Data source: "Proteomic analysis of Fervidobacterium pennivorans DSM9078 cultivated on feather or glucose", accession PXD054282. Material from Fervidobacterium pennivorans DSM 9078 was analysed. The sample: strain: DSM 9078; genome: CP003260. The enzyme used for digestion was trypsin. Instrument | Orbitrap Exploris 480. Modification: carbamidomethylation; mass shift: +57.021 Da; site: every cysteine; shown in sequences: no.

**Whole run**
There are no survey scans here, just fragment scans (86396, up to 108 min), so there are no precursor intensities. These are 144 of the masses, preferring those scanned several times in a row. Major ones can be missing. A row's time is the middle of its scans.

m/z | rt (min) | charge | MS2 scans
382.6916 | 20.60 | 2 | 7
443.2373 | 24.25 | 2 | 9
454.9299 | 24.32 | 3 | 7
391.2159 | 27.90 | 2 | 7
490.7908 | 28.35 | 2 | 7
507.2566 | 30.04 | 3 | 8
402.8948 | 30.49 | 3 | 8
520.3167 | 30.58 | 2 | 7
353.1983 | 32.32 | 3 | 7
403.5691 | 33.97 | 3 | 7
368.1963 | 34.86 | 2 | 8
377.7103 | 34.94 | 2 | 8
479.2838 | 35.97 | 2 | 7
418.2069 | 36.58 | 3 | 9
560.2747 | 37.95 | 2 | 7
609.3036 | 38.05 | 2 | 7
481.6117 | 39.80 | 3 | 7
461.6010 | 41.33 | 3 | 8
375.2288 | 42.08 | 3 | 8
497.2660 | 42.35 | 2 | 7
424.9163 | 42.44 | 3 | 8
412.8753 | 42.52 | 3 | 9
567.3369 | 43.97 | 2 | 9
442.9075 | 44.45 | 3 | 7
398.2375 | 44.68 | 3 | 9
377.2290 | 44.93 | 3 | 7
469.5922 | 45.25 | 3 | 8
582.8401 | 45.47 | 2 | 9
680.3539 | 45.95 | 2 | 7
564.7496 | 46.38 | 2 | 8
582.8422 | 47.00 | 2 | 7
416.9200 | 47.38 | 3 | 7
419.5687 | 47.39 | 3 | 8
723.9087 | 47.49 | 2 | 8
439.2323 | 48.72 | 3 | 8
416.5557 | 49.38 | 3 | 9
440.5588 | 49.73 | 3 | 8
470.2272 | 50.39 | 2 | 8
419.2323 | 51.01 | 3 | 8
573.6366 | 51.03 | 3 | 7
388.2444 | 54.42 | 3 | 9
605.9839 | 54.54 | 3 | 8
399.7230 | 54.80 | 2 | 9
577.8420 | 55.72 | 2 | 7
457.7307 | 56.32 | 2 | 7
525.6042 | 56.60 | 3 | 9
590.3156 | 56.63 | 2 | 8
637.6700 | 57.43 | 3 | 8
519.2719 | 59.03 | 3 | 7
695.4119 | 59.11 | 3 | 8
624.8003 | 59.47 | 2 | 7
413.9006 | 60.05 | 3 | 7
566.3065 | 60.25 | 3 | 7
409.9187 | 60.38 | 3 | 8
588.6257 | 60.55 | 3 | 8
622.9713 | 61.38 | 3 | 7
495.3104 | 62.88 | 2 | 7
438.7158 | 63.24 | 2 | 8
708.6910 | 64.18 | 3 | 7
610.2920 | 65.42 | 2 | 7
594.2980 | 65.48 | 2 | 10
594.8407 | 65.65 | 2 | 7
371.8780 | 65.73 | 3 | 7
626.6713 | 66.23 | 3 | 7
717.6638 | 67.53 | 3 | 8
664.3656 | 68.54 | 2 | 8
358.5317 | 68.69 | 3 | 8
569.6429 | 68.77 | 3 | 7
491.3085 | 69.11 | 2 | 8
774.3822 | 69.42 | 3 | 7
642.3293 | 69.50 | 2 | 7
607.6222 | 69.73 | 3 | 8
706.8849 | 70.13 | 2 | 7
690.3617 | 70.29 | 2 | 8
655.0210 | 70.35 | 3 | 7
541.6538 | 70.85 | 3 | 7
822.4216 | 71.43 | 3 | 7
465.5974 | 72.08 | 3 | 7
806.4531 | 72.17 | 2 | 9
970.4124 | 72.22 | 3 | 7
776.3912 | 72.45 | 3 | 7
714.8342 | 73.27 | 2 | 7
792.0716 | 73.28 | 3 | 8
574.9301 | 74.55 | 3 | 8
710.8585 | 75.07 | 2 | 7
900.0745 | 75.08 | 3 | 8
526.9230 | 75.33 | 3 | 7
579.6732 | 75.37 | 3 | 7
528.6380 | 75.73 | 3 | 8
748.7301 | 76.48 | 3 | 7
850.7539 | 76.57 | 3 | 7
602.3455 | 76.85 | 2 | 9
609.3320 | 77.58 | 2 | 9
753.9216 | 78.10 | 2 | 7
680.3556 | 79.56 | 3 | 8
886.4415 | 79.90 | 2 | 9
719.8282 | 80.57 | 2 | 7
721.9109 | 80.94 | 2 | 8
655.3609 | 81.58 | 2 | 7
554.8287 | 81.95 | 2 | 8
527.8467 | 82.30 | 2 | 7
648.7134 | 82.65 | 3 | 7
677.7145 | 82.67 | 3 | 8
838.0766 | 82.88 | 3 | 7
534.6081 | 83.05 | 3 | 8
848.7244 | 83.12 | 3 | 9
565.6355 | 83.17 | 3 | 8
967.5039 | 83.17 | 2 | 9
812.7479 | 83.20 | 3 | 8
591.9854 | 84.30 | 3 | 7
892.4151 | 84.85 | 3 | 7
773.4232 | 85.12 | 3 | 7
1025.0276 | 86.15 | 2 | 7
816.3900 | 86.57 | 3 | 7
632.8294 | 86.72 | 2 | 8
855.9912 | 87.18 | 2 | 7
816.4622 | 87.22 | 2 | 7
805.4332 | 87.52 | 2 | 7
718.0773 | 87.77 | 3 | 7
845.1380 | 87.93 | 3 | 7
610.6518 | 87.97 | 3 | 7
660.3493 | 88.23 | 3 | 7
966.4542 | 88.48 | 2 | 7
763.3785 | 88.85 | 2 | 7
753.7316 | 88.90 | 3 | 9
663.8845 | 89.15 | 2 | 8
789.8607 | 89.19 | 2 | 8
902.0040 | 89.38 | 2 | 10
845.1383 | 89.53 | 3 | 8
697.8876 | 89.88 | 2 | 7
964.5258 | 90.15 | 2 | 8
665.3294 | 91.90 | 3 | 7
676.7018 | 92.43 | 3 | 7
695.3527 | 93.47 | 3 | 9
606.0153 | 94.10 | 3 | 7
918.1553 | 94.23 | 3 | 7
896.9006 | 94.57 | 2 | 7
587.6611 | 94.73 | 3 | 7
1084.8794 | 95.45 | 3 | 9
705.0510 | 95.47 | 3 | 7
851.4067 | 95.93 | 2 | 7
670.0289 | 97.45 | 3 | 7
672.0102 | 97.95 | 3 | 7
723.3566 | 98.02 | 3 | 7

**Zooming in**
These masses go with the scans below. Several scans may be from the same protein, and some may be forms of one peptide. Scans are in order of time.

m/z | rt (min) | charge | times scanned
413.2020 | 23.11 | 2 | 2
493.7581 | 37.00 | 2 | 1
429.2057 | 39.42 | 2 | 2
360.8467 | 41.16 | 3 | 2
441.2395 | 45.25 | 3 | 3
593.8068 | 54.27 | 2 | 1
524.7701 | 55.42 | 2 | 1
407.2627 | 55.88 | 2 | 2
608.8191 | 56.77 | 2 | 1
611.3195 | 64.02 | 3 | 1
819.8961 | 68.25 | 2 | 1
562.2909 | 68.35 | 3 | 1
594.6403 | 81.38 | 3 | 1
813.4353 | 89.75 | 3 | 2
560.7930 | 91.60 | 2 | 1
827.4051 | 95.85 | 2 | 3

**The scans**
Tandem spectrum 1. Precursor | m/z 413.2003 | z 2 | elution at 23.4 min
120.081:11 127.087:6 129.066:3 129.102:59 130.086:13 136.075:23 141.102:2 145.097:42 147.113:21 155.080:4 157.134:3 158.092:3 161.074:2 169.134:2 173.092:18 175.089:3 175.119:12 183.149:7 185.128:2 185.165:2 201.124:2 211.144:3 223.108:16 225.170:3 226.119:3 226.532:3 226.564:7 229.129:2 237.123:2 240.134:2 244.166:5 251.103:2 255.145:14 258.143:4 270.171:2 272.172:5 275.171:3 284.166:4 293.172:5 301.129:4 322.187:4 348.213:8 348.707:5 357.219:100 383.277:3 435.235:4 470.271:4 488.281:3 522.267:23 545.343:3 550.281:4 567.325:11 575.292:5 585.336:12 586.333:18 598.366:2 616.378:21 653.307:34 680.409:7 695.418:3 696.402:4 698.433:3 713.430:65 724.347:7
Fragment annotation:
175.119  y1
272.172  y2
435.235  y3
522.267  y4
653.307  y5
724.347  y6
173.092  b2
158.092  y1-NH3
255.145  y2-NH3
155.080  b2-H2O
145.097  a2
136.075  immonium Y
Candidates:
  TAMSYPR 99%
From: PDZ domain-containing protein (Ferpe_1159, H9UCL5)

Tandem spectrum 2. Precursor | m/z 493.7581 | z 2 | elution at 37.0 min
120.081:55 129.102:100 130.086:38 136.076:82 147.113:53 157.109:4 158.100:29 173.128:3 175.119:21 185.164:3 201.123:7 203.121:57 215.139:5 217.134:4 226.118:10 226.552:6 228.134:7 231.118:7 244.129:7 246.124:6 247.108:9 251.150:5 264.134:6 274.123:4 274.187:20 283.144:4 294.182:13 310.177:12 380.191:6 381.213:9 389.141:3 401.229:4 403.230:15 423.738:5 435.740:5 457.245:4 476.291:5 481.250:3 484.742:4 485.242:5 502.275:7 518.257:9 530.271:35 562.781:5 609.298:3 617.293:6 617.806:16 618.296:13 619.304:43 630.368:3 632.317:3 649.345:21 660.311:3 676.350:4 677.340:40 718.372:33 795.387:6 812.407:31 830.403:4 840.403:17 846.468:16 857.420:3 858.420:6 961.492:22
Fragment annotation:
147.113  y1
310.177  y2
457.245  y3
830.403  y6
401.229  b3
530.271  b4
677.340  b5
840.403  b6
129.102  y1-H2O
130.086  y1-NH3
660.311  b5-NH3
502.275  a4
649.345  a5
812.407  a6
485.242  precursor-NH3++
120.081  immonium F
136.076  immonium Y
Candidates:
  RPFEFYK 99%
From: PDZ domain-containing protein (Ferpe_1159, H9UCL5)

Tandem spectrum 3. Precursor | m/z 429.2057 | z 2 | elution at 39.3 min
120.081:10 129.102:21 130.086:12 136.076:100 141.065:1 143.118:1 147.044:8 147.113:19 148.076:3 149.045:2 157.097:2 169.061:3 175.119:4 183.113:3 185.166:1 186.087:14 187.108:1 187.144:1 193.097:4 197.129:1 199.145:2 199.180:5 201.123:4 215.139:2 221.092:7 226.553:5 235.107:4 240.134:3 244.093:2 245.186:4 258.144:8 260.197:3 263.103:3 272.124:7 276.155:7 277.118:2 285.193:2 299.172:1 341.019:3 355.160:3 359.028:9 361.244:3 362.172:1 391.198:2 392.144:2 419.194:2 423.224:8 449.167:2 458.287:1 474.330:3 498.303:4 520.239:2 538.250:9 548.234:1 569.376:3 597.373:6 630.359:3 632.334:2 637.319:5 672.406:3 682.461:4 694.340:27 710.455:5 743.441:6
Fragment annotation:
147.113  y1
276.155  y2
423.224  y3
538.250  y4
637.319  y5
694.340  y6
221.092  b2
129.102  y1-H2O
130.086  y1-NH3
258.144  y2-H2O
520.239  y4-H2O
193.097  a2
157.097  int. GV
235.107  int. DF-CO
263.103  int. DF
272.124  int. GVD
277.118  int. FE
362.172  int. VDF
392.144  int. DFE
419.194  int. GVDF
120.081  immonium F
136.076  immonium Y
Candidates:
  YGVDFEK 99%
From: PDZ domain-containing protein (Ferpe_1159, H9UCL5)

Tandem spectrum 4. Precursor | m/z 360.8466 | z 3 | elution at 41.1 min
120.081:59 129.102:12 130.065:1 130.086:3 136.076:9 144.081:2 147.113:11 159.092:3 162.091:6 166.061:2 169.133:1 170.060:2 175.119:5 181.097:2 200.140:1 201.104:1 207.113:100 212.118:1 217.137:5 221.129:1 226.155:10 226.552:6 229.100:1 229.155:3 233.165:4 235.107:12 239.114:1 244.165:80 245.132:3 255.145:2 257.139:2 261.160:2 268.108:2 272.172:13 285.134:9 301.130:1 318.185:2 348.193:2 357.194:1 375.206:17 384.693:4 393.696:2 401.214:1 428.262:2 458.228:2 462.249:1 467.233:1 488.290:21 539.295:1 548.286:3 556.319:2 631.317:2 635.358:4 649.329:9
Fragment annotation:
175.119  y1
272.172  y2
401.214  y3
548.286  y4
649.329  y5
393.696  y6++
467.233  y7++
255.145  y2-NH3
631.317  y5-H2O
384.693  y6-H2O++
458.228  y7-H2O++
120.081  immonium F
Candidates:
  FFHTFEPR 99%
From: PDZ domain-containing protein (Ferpe_1159, H9UCL5)

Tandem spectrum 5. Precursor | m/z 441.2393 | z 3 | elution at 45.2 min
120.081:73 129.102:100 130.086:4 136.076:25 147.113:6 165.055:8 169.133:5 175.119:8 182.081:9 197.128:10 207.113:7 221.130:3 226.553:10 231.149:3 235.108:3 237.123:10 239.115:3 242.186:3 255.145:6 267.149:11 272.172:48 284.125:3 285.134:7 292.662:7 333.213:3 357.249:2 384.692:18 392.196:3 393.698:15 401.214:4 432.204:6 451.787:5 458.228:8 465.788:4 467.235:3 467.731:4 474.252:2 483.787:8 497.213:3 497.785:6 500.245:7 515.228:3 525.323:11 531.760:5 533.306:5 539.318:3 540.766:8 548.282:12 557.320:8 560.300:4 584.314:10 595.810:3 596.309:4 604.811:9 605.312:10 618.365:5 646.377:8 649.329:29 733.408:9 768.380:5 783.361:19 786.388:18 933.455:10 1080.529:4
Relative to scan 4, the neutral mass is about 241.18 Da heavier. Shared peaks include scan 4's y1, y2, y3, y4, y5, y6++ and y7++.
Fragment annotation:
175.119  y1
272.172  y2
401.214  y3
548.282  y4
649.329  y5
786.388  y6
393.698  y6++
933.455  y7
467.235  y7++
1080.529  y8
540.766  y8++
604.811  y9++
242.186  b2
255.145  y2-NH3
768.380  y6-H2O
384.692  y6-H2O++
458.228  y7-H2O++
531.760  y8-H2O++
595.810  y9-H2O++
239.115  int. HT
285.134  int. FH
432.204  int. FFH
515.228  int. HTFE
560.300  int. KFFH
120.081  immonium F
596.309  y9-H2O++ isotope
605.312  y9++ isotope
Candidates:
  IKFFHTFEPR 99%
From: PDZ domain-containing protein (Ferpe_1159, H9UCL5)

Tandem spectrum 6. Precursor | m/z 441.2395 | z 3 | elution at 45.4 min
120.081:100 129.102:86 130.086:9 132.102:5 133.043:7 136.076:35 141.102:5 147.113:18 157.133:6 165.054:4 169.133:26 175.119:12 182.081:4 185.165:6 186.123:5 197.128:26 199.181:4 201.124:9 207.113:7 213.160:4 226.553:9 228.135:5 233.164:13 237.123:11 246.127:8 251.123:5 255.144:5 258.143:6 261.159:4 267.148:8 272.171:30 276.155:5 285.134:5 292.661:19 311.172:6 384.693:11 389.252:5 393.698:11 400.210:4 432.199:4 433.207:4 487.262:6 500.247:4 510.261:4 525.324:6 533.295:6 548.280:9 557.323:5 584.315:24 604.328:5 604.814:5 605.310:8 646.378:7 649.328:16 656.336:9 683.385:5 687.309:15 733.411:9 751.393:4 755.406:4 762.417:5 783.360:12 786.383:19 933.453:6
Same precursor as scan 5 and at about the same time. The peaks in common include that scan's y1, y2, y4, y5, y6, y6++, y7 and y9++.
Fragment annotation:
175.119  y1
272.171  y2
548.280  y4
649.328  y5
786.383  y6
393.698  y6++
933.453  y7
604.814  y9++
389.252  b3
255.144  y2-NH3
384.693  y6-H2O++
186.123  b3-H2O++
432.199  int. FFH
120.081  immonium F
Candidates:
  IKFFHTFEPR 99%
From: PDZ domain-containing protein (Ferpe_1159, H9UCL5)

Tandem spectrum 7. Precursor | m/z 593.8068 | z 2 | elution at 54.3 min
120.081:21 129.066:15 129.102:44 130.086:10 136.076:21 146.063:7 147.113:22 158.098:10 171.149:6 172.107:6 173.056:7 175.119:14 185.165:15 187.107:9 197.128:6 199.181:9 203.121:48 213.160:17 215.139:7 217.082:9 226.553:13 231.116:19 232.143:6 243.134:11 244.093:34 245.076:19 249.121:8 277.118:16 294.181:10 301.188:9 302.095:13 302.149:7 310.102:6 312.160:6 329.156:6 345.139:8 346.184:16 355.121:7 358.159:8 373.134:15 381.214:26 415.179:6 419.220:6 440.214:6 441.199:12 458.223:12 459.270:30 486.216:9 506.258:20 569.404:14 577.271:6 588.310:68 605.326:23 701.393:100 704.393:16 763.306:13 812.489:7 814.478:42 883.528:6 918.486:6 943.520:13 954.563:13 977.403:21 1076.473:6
Fragment annotation:
175.119  y1
232.143  y2
346.184  y3
459.270  y4
588.310  y5
701.393  y6
814.478  y7
943.520  y8
129.066  b2
244.093  b3
373.134  b4
486.216  b5
329.156  y3-NH3
355.121  b4-H2O
345.139  a4
458.223  a5
302.095  int. GDE
358.159  int. DEL
415.179  int. GDEL
Candidates:
  AGDELLEINGR 99%
From: PDZ domain-containing protein (Ferpe_1159, H9UCL5)

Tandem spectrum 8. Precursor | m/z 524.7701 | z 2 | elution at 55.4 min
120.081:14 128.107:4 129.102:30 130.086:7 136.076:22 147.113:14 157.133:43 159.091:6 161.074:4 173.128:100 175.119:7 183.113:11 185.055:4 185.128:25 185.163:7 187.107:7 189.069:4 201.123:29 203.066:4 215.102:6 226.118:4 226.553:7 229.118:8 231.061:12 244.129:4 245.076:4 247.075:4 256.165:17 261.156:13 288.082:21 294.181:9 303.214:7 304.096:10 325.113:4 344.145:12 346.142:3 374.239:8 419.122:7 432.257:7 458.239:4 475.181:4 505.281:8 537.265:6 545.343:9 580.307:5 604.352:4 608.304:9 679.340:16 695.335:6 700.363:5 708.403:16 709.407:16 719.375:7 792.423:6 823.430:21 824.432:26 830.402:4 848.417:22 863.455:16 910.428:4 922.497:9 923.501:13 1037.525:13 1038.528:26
Fragment annotation:
147.113  y1
261.156  y2
374.239  y3
505.281  y4
604.352  y5
719.375  y6
848.417  y7
201.123  b2
129.102  y1-H2O
130.086  y1-NH3
244.129  y2-NH3
830.402  y7-H2O
183.113  b2-H2O
173.128  a2
344.145  int. EDV
346.142  int. DVM
458.239  int. VMLN
Candidates:
  SIEDVMLNK 99%
From: PDZ domain-containing protein (Ferpe_1159, H9UCL5)

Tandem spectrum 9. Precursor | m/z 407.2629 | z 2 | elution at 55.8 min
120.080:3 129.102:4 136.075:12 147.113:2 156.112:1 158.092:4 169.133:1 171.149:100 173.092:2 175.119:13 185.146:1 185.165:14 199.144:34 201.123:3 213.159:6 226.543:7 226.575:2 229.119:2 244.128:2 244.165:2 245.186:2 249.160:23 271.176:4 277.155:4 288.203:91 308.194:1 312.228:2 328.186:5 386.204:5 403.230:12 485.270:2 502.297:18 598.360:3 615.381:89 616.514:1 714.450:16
Fragment annotation:
175.119  y1
288.203  y2
403.230  y3
502.297  y4
615.381  y5
308.194  y5++
714.450  y6
199.144  b2
312.228  b3
158.092  y1-NH3
271.176  y2-NH3
386.204  y3-NH3
485.270  y4-NH3
598.360  y5-NH3
171.149  a2
185.165  int. VL-CO
201.123  int. DL-CO
213.159  int. VL
229.119  int. DL
328.186  int. LVD
Candidates:
  VVLVDLR 99%
From: PDZ domain-containing protein (Ferpe_1159, H9UCL5)

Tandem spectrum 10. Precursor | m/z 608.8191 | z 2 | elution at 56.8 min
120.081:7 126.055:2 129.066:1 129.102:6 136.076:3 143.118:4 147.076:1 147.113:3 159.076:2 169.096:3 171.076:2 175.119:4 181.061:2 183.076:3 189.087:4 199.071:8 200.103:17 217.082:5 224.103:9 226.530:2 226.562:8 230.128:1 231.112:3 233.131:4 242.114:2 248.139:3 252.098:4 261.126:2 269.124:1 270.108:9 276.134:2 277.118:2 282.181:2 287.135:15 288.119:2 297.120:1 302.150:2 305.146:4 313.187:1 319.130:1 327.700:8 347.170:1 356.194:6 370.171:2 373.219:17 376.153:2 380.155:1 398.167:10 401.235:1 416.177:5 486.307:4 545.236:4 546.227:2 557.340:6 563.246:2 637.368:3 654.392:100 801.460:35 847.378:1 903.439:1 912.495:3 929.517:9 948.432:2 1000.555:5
Fragment annotation:
175.119  y1
373.219  y3
486.307  y4
557.340  y5
654.392  y6
327.700  y6++
801.460  y7
401.235  y7++
929.517  y8
1000.555  y9
217.082  b2
288.119  b3
416.177  b4
563.246  b5
356.194  y3-NH3
637.368  y6-NH3
912.495  y8-NH3
199.071  b2-H2O
270.108  b3-H2O
398.167  b4-H2O
545.236  b5-H2O
189.087  a2
159.076  int. SA
169.096  int. PA
200.103  int. AQ
248.139  int. QF-CO
269.124  int. SAQ-H2O
276.134  int. QF
282.181  int. PAL
287.135  int. SAQ
347.170  int. AQF
120.081  immonium F
Candidates:
  ESAQFPALPTR 99%
From: PDZ domain-containing protein (Ferpe_1159, H9UCL5)

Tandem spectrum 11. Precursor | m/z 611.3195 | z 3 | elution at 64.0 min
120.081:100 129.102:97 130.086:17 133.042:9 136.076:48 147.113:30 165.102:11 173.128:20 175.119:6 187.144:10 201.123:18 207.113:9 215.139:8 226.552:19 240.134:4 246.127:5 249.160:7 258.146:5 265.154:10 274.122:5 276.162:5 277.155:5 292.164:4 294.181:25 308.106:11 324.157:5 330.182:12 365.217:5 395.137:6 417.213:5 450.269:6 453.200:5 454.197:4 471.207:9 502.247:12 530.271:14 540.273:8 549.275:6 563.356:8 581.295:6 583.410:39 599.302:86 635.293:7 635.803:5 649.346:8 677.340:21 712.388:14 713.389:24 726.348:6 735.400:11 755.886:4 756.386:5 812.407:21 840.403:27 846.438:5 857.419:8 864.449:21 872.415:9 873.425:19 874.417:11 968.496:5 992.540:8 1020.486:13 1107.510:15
Relative to scan 2, this peptide measures about 845.44 Da heavier. The peaks in common include that scan's b4, b5, b6 and y1.
Fragment annotation:
147.113  y1
294.181  y2
450.269  y4
563.356  y5
735.400  y7
864.449  y8
992.540  y9
530.271  b4
677.340  b5
840.403  b6
968.496  b7
549.275  b8++
635.293  b10++
129.102  y1-H2O
130.086  y1-NH3
277.155  y2-NH3
846.438  y8-H2O
540.273  b8-H2O++
649.346  a5
812.407  a6
120.081  immonium F
136.076  immonium Y
Candidates:
  RPFEFYKEGDIGVFK 99%
From: PDZ domain-containing protein (Ferpe_1159, H9UCL5)
Probable second peptide in the scan: LSFCLPPEEK, 2+, precursor 610.30. Ions: b2 201.123, y4 502.247, y5 599.302, y6 712.388, y7 872.415

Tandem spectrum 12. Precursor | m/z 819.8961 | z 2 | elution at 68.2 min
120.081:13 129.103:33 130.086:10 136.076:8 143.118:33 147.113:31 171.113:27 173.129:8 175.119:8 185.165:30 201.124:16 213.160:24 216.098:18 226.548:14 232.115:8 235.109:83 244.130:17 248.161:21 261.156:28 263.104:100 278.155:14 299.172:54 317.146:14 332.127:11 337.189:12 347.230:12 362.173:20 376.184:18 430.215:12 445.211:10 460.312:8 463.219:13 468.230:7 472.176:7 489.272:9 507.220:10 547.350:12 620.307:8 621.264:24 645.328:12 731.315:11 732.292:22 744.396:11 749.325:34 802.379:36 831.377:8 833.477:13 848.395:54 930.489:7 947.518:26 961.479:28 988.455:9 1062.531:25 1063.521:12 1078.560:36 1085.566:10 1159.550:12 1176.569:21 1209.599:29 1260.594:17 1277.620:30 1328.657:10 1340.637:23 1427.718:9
Fragment annotation:
147.113  y1
278.155  y2
507.220  y4
621.264  y5
749.325  y6
848.395  y7
961.479  y8
1062.531  y9
1176.569  y10
1277.620  y11
263.104  b2
362.173  b3
463.219  b4
129.103  y1-H2O
130.086  y1-NH3
731.315  y6-H2O
732.292  y6-NH3
831.377  y7-NH3
1159.550  y10-NH3
1260.594  y11-NH3
445.211  b4-H2O
235.109  a2
173.129  int. VT-CO
185.165  int. LV-CO
201.124  int. VT
213.160  int. LV
216.098  int. TN
317.146  int. TNT
120.081  immonium F
Candidates:
  DFVTNTLVQNNDMK 99%
From: PDZ domain-containing protein (Ferpe_1159, H9UCL5)
Probable second peptide in the scan: GLQMMMNTNASLVTK, 2+, precursor 819.91. Ions: b2 171.113, y2 248.161, b3 299.172, y3 347.230, b4 430.215, y4 460.312, y5 547.350, y8 833.477, y9 947.518, y10 1078.560, y11 1209.599, y12 1340.637

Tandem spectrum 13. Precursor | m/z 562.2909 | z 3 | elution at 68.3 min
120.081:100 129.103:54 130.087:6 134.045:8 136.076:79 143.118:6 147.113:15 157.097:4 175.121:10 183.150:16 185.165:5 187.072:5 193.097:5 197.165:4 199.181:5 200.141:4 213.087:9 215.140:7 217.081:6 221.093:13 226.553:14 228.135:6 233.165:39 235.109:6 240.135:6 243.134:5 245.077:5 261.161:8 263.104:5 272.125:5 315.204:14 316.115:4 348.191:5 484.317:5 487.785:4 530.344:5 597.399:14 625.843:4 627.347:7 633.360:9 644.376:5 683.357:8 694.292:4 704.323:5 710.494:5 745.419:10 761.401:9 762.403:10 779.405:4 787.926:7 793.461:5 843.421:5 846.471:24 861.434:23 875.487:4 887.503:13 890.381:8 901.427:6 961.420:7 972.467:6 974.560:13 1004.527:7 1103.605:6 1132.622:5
Compared with scan 3, this peptide measures about 827.45 Da heavier. Recurring here: that scan's b2. Moved by the same mass: that scan's y1 to 974.560 (y8 here), y2 to 1103.605 (y9 here).
Fragment annotation:
175.121  y1
644.376  y5
745.419  y6
846.471  y7
974.560  y8
487.785  y8++
1103.605  y9
625.843  y10++
683.357  y11++
761.401  y13++
221.093  b2
627.347  y5-NH3
193.097  a2
129.103  int. GV-CO
157.097  int. GV
215.140  int. EL-CO
235.109  int. DF-CO
243.134  int. EL
263.104  int. DF
272.125  int. GVD
120.081  immonium F
136.076  immonium Y
Candidates:
  YGVDFEKTTNELLR 99%
From: PDZ domain-containing protein (Ferpe_1159, H9UCL5)

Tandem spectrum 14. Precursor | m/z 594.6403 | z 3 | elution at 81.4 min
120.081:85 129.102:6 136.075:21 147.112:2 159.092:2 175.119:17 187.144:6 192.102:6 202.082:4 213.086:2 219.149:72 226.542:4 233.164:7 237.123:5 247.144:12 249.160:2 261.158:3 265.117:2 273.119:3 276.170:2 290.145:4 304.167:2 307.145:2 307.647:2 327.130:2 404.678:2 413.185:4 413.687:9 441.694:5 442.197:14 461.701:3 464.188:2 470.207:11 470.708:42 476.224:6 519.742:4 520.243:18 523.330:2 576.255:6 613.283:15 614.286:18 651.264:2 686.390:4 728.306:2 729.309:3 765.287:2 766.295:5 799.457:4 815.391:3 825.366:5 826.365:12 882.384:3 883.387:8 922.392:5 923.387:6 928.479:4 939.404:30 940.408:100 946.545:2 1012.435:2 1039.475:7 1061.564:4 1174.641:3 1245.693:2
Fragment annotation:
147.112  y1
523.330  y4
686.390  y5
799.457  y6
946.545  y7
1061.564  y8
1174.641  y9
1245.693  y10
265.117  b2
129.102  y1-H2O
237.123  a2
273.119  int. SNA
120.081  immonium F
136.075  immonium Y
Candidates:
  YTSNAALDFIYTFKK 99%
From: PDZ domain-containing protein (Ferpe_1159, H9UCL5)

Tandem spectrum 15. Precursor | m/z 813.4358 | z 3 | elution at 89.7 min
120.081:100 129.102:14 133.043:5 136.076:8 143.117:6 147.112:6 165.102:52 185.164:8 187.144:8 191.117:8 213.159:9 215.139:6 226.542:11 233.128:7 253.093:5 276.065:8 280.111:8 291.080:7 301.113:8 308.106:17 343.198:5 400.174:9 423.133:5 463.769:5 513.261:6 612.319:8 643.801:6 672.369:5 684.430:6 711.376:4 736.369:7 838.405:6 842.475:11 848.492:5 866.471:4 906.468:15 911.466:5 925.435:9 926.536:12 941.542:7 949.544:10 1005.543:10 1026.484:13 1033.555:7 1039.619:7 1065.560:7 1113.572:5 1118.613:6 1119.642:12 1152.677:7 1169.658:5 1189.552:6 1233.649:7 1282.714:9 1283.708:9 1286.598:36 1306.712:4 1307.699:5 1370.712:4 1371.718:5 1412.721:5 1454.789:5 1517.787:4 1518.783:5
Fragment annotation:
838.405  y7
925.435  y8
1026.484  y9
1189.552  y10
1286.598  y11
643.801  y11++
684.430  b6
926.536  b8
463.769  b8++
1039.619  b9
136.076  immonium Y
Candidates:
  KISELINQLLPYTSGENYSIR 90%
From: PDZ domain-containing protein (Ferpe_1159, H9UCL5)

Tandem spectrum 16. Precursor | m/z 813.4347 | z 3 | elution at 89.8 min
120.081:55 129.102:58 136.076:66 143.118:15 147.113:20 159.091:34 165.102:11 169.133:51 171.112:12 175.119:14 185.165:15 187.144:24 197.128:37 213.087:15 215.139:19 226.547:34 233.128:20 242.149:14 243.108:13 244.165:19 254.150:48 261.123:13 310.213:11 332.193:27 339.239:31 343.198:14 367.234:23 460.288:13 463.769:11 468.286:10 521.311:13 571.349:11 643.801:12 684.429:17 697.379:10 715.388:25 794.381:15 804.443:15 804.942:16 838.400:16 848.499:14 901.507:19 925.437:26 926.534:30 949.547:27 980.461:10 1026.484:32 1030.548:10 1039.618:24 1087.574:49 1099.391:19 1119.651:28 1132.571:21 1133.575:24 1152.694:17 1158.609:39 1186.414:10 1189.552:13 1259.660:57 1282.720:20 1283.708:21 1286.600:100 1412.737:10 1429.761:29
The same precursor as scan 15 and at about the same time. Recurring here: that scan's b8++, b9, y7, y8, y9, y10, y11 and y11++.
Fragment annotation:
175.119  y1
838.400  y7
925.437  y8
1026.484  y9
1189.552  y10
1286.600  y11
643.801  y11++
571.349  b5
684.429  b6
926.534  b8
463.769  b8++
1039.618  b9
1152.694  b10
136.076  immonium Y
Candidates:
  KISELINQLLPYTSGENYSIR 99%
From: PDZ domain-containing protein (Ferpe_1159, H9UCL5)
Probable second peptide in the scan: TIQYGITGYIILGGR, 2+, precursor 812.96. Ions: b2 215.139, b3 343.198, y8 848.499, y9 949.547, y11 1119.651, y12 1282.720

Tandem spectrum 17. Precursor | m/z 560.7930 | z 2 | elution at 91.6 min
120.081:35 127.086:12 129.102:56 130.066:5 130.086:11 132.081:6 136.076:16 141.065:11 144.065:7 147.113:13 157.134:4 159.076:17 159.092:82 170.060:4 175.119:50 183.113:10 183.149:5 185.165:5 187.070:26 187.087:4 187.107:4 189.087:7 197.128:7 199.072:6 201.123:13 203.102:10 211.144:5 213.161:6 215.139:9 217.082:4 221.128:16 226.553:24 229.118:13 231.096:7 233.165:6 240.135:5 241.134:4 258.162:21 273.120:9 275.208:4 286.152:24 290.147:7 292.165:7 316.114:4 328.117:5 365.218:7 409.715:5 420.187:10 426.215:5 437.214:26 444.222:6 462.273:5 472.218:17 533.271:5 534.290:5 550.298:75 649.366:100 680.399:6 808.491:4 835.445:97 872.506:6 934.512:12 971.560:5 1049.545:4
Fragment annotation:
175.119  y1
290.147  y2
437.214  y3
550.298  y4
649.366  y5
835.445  y6
934.512  y7
1049.545  y8
187.070  b2
472.218  b4
273.120  y2-NH3
420.187  y3-NH3
533.271  y4-NH3
409.715  y6-NH3++
159.076  a2
444.222  a4
185.165  int. VL-CO
213.161  int. VL
120.081  immonium F
159.092  immonium W
Candidates:
  ADVWVLFDR 99%
From: PDZ domain-containing protein (Ferpe_1159, H9UCL5)

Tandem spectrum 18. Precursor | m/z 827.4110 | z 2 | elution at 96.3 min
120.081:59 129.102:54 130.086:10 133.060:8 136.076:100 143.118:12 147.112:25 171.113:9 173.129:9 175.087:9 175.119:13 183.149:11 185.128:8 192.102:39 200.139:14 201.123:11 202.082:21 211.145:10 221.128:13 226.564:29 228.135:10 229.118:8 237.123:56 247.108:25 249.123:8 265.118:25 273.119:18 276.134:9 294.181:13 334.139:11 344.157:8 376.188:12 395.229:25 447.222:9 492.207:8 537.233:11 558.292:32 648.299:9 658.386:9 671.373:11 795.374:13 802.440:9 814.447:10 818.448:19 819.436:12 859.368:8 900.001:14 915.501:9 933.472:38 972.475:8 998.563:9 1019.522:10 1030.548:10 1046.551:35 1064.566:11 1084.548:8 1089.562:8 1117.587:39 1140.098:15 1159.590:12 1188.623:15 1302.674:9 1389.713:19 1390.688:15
Against scan 14, the neutral mass is about 128.09 Da lighter. Shared peaks include that scan's b2 and y1. Moved by the same mass: scan 14's y4 to 395.229 (y3 here), y5 to 558.292 (y4 here), y6 to 671.373 (y5 here), y7 to 818.448 (y6 here), y8 to 933.472 (y7 here).
Fragment annotation:
147.112  y1
294.181  y2
395.229  y3
558.292  y4
671.373  y5
818.448  y6
933.472  y7
1046.551  y8
1117.587  y9
1188.623  y10
1302.674  y11
1389.713  y12
265.118  b2
537.233  b5
129.102  y1-H2O
130.086  y1-NH3
247.108  b2-H2O
334.139  b3-H2O
237.123  a2
185.128  int. AL
201.123  int. LD-CO
202.082  int. SN
221.128  int. TF-CO
229.118  int. LD
249.123  int. TF
273.119  int. SNA
344.157  int. SNAA
376.188  int. LDF
447.222  int. ALDF
120.081  immonium F
136.076  immonium Y
Candidates:
  YTSNAALDFIYTFK 99%
From: PDZ domain-containing protein (Ferpe_1159, H9UCL5)

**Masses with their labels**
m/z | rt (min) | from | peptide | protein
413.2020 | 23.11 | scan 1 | TAMSYPR | PDZ domain-containing protein (H9UCL5)
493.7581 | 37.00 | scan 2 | RPFEFYK | PDZ domain-containing protein (H9UCL5)
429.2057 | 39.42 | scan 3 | YGVDFEK | PDZ domain-containing protein (H9UCL5)
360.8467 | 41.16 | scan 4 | FFHTFEPR | PDZ domain-containing protein (H9UCL5)
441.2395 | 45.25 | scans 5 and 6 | IKFFHTFEPR | PDZ domain-containing protein (H9UCL5)
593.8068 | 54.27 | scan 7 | AGDELLEINGR | PDZ domain-containing protein (H9UCL5)
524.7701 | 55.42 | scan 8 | SIEDVMLNK | PDZ domain-containing protein (H9UCL5)
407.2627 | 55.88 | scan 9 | VVLVDLR | PDZ domain-containing protein (H9UCL5)
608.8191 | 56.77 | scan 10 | ESAQFPALPTR | PDZ domain-containing protein (H9UCL5)
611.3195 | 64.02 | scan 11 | RPFEFYKEGDIGVFK | PDZ domain-containing protein (H9UCL5)
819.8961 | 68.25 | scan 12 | DFVTNTLVQNNDMK | PDZ domain-containing protein (H9UCL5)
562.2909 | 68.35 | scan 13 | YGVDFEKTTNELLR | PDZ domain-containing protein (H9UCL5)
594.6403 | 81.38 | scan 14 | YTSNAALDFIYTFKK | PDZ domain-containing protein (H9UCL5)
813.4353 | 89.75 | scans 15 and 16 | KISELINQLLPYTSGENYSIR | PDZ domain-containing protein (H9UCL5)
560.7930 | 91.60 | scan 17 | ADVWVLFDR | PDZ domain-containing protein (H9UCL5)
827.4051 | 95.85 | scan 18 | YTSNAALDFIYTFK | PDZ domain-containing protein (H9UCL5)

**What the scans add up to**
- Scans 1, 2, 3, 4, 5, 6, 7, 8, 9, 10, 11, 12, 13, 14, 15, 16, 17 and 18: 16 peptides of PDZ domain-containing protein (Ferpe_1159, H9UCL5). These scans cover residues 139-170, 220-252, 268-288, 331-354, 360-383 and 452-460 of its 472 residues.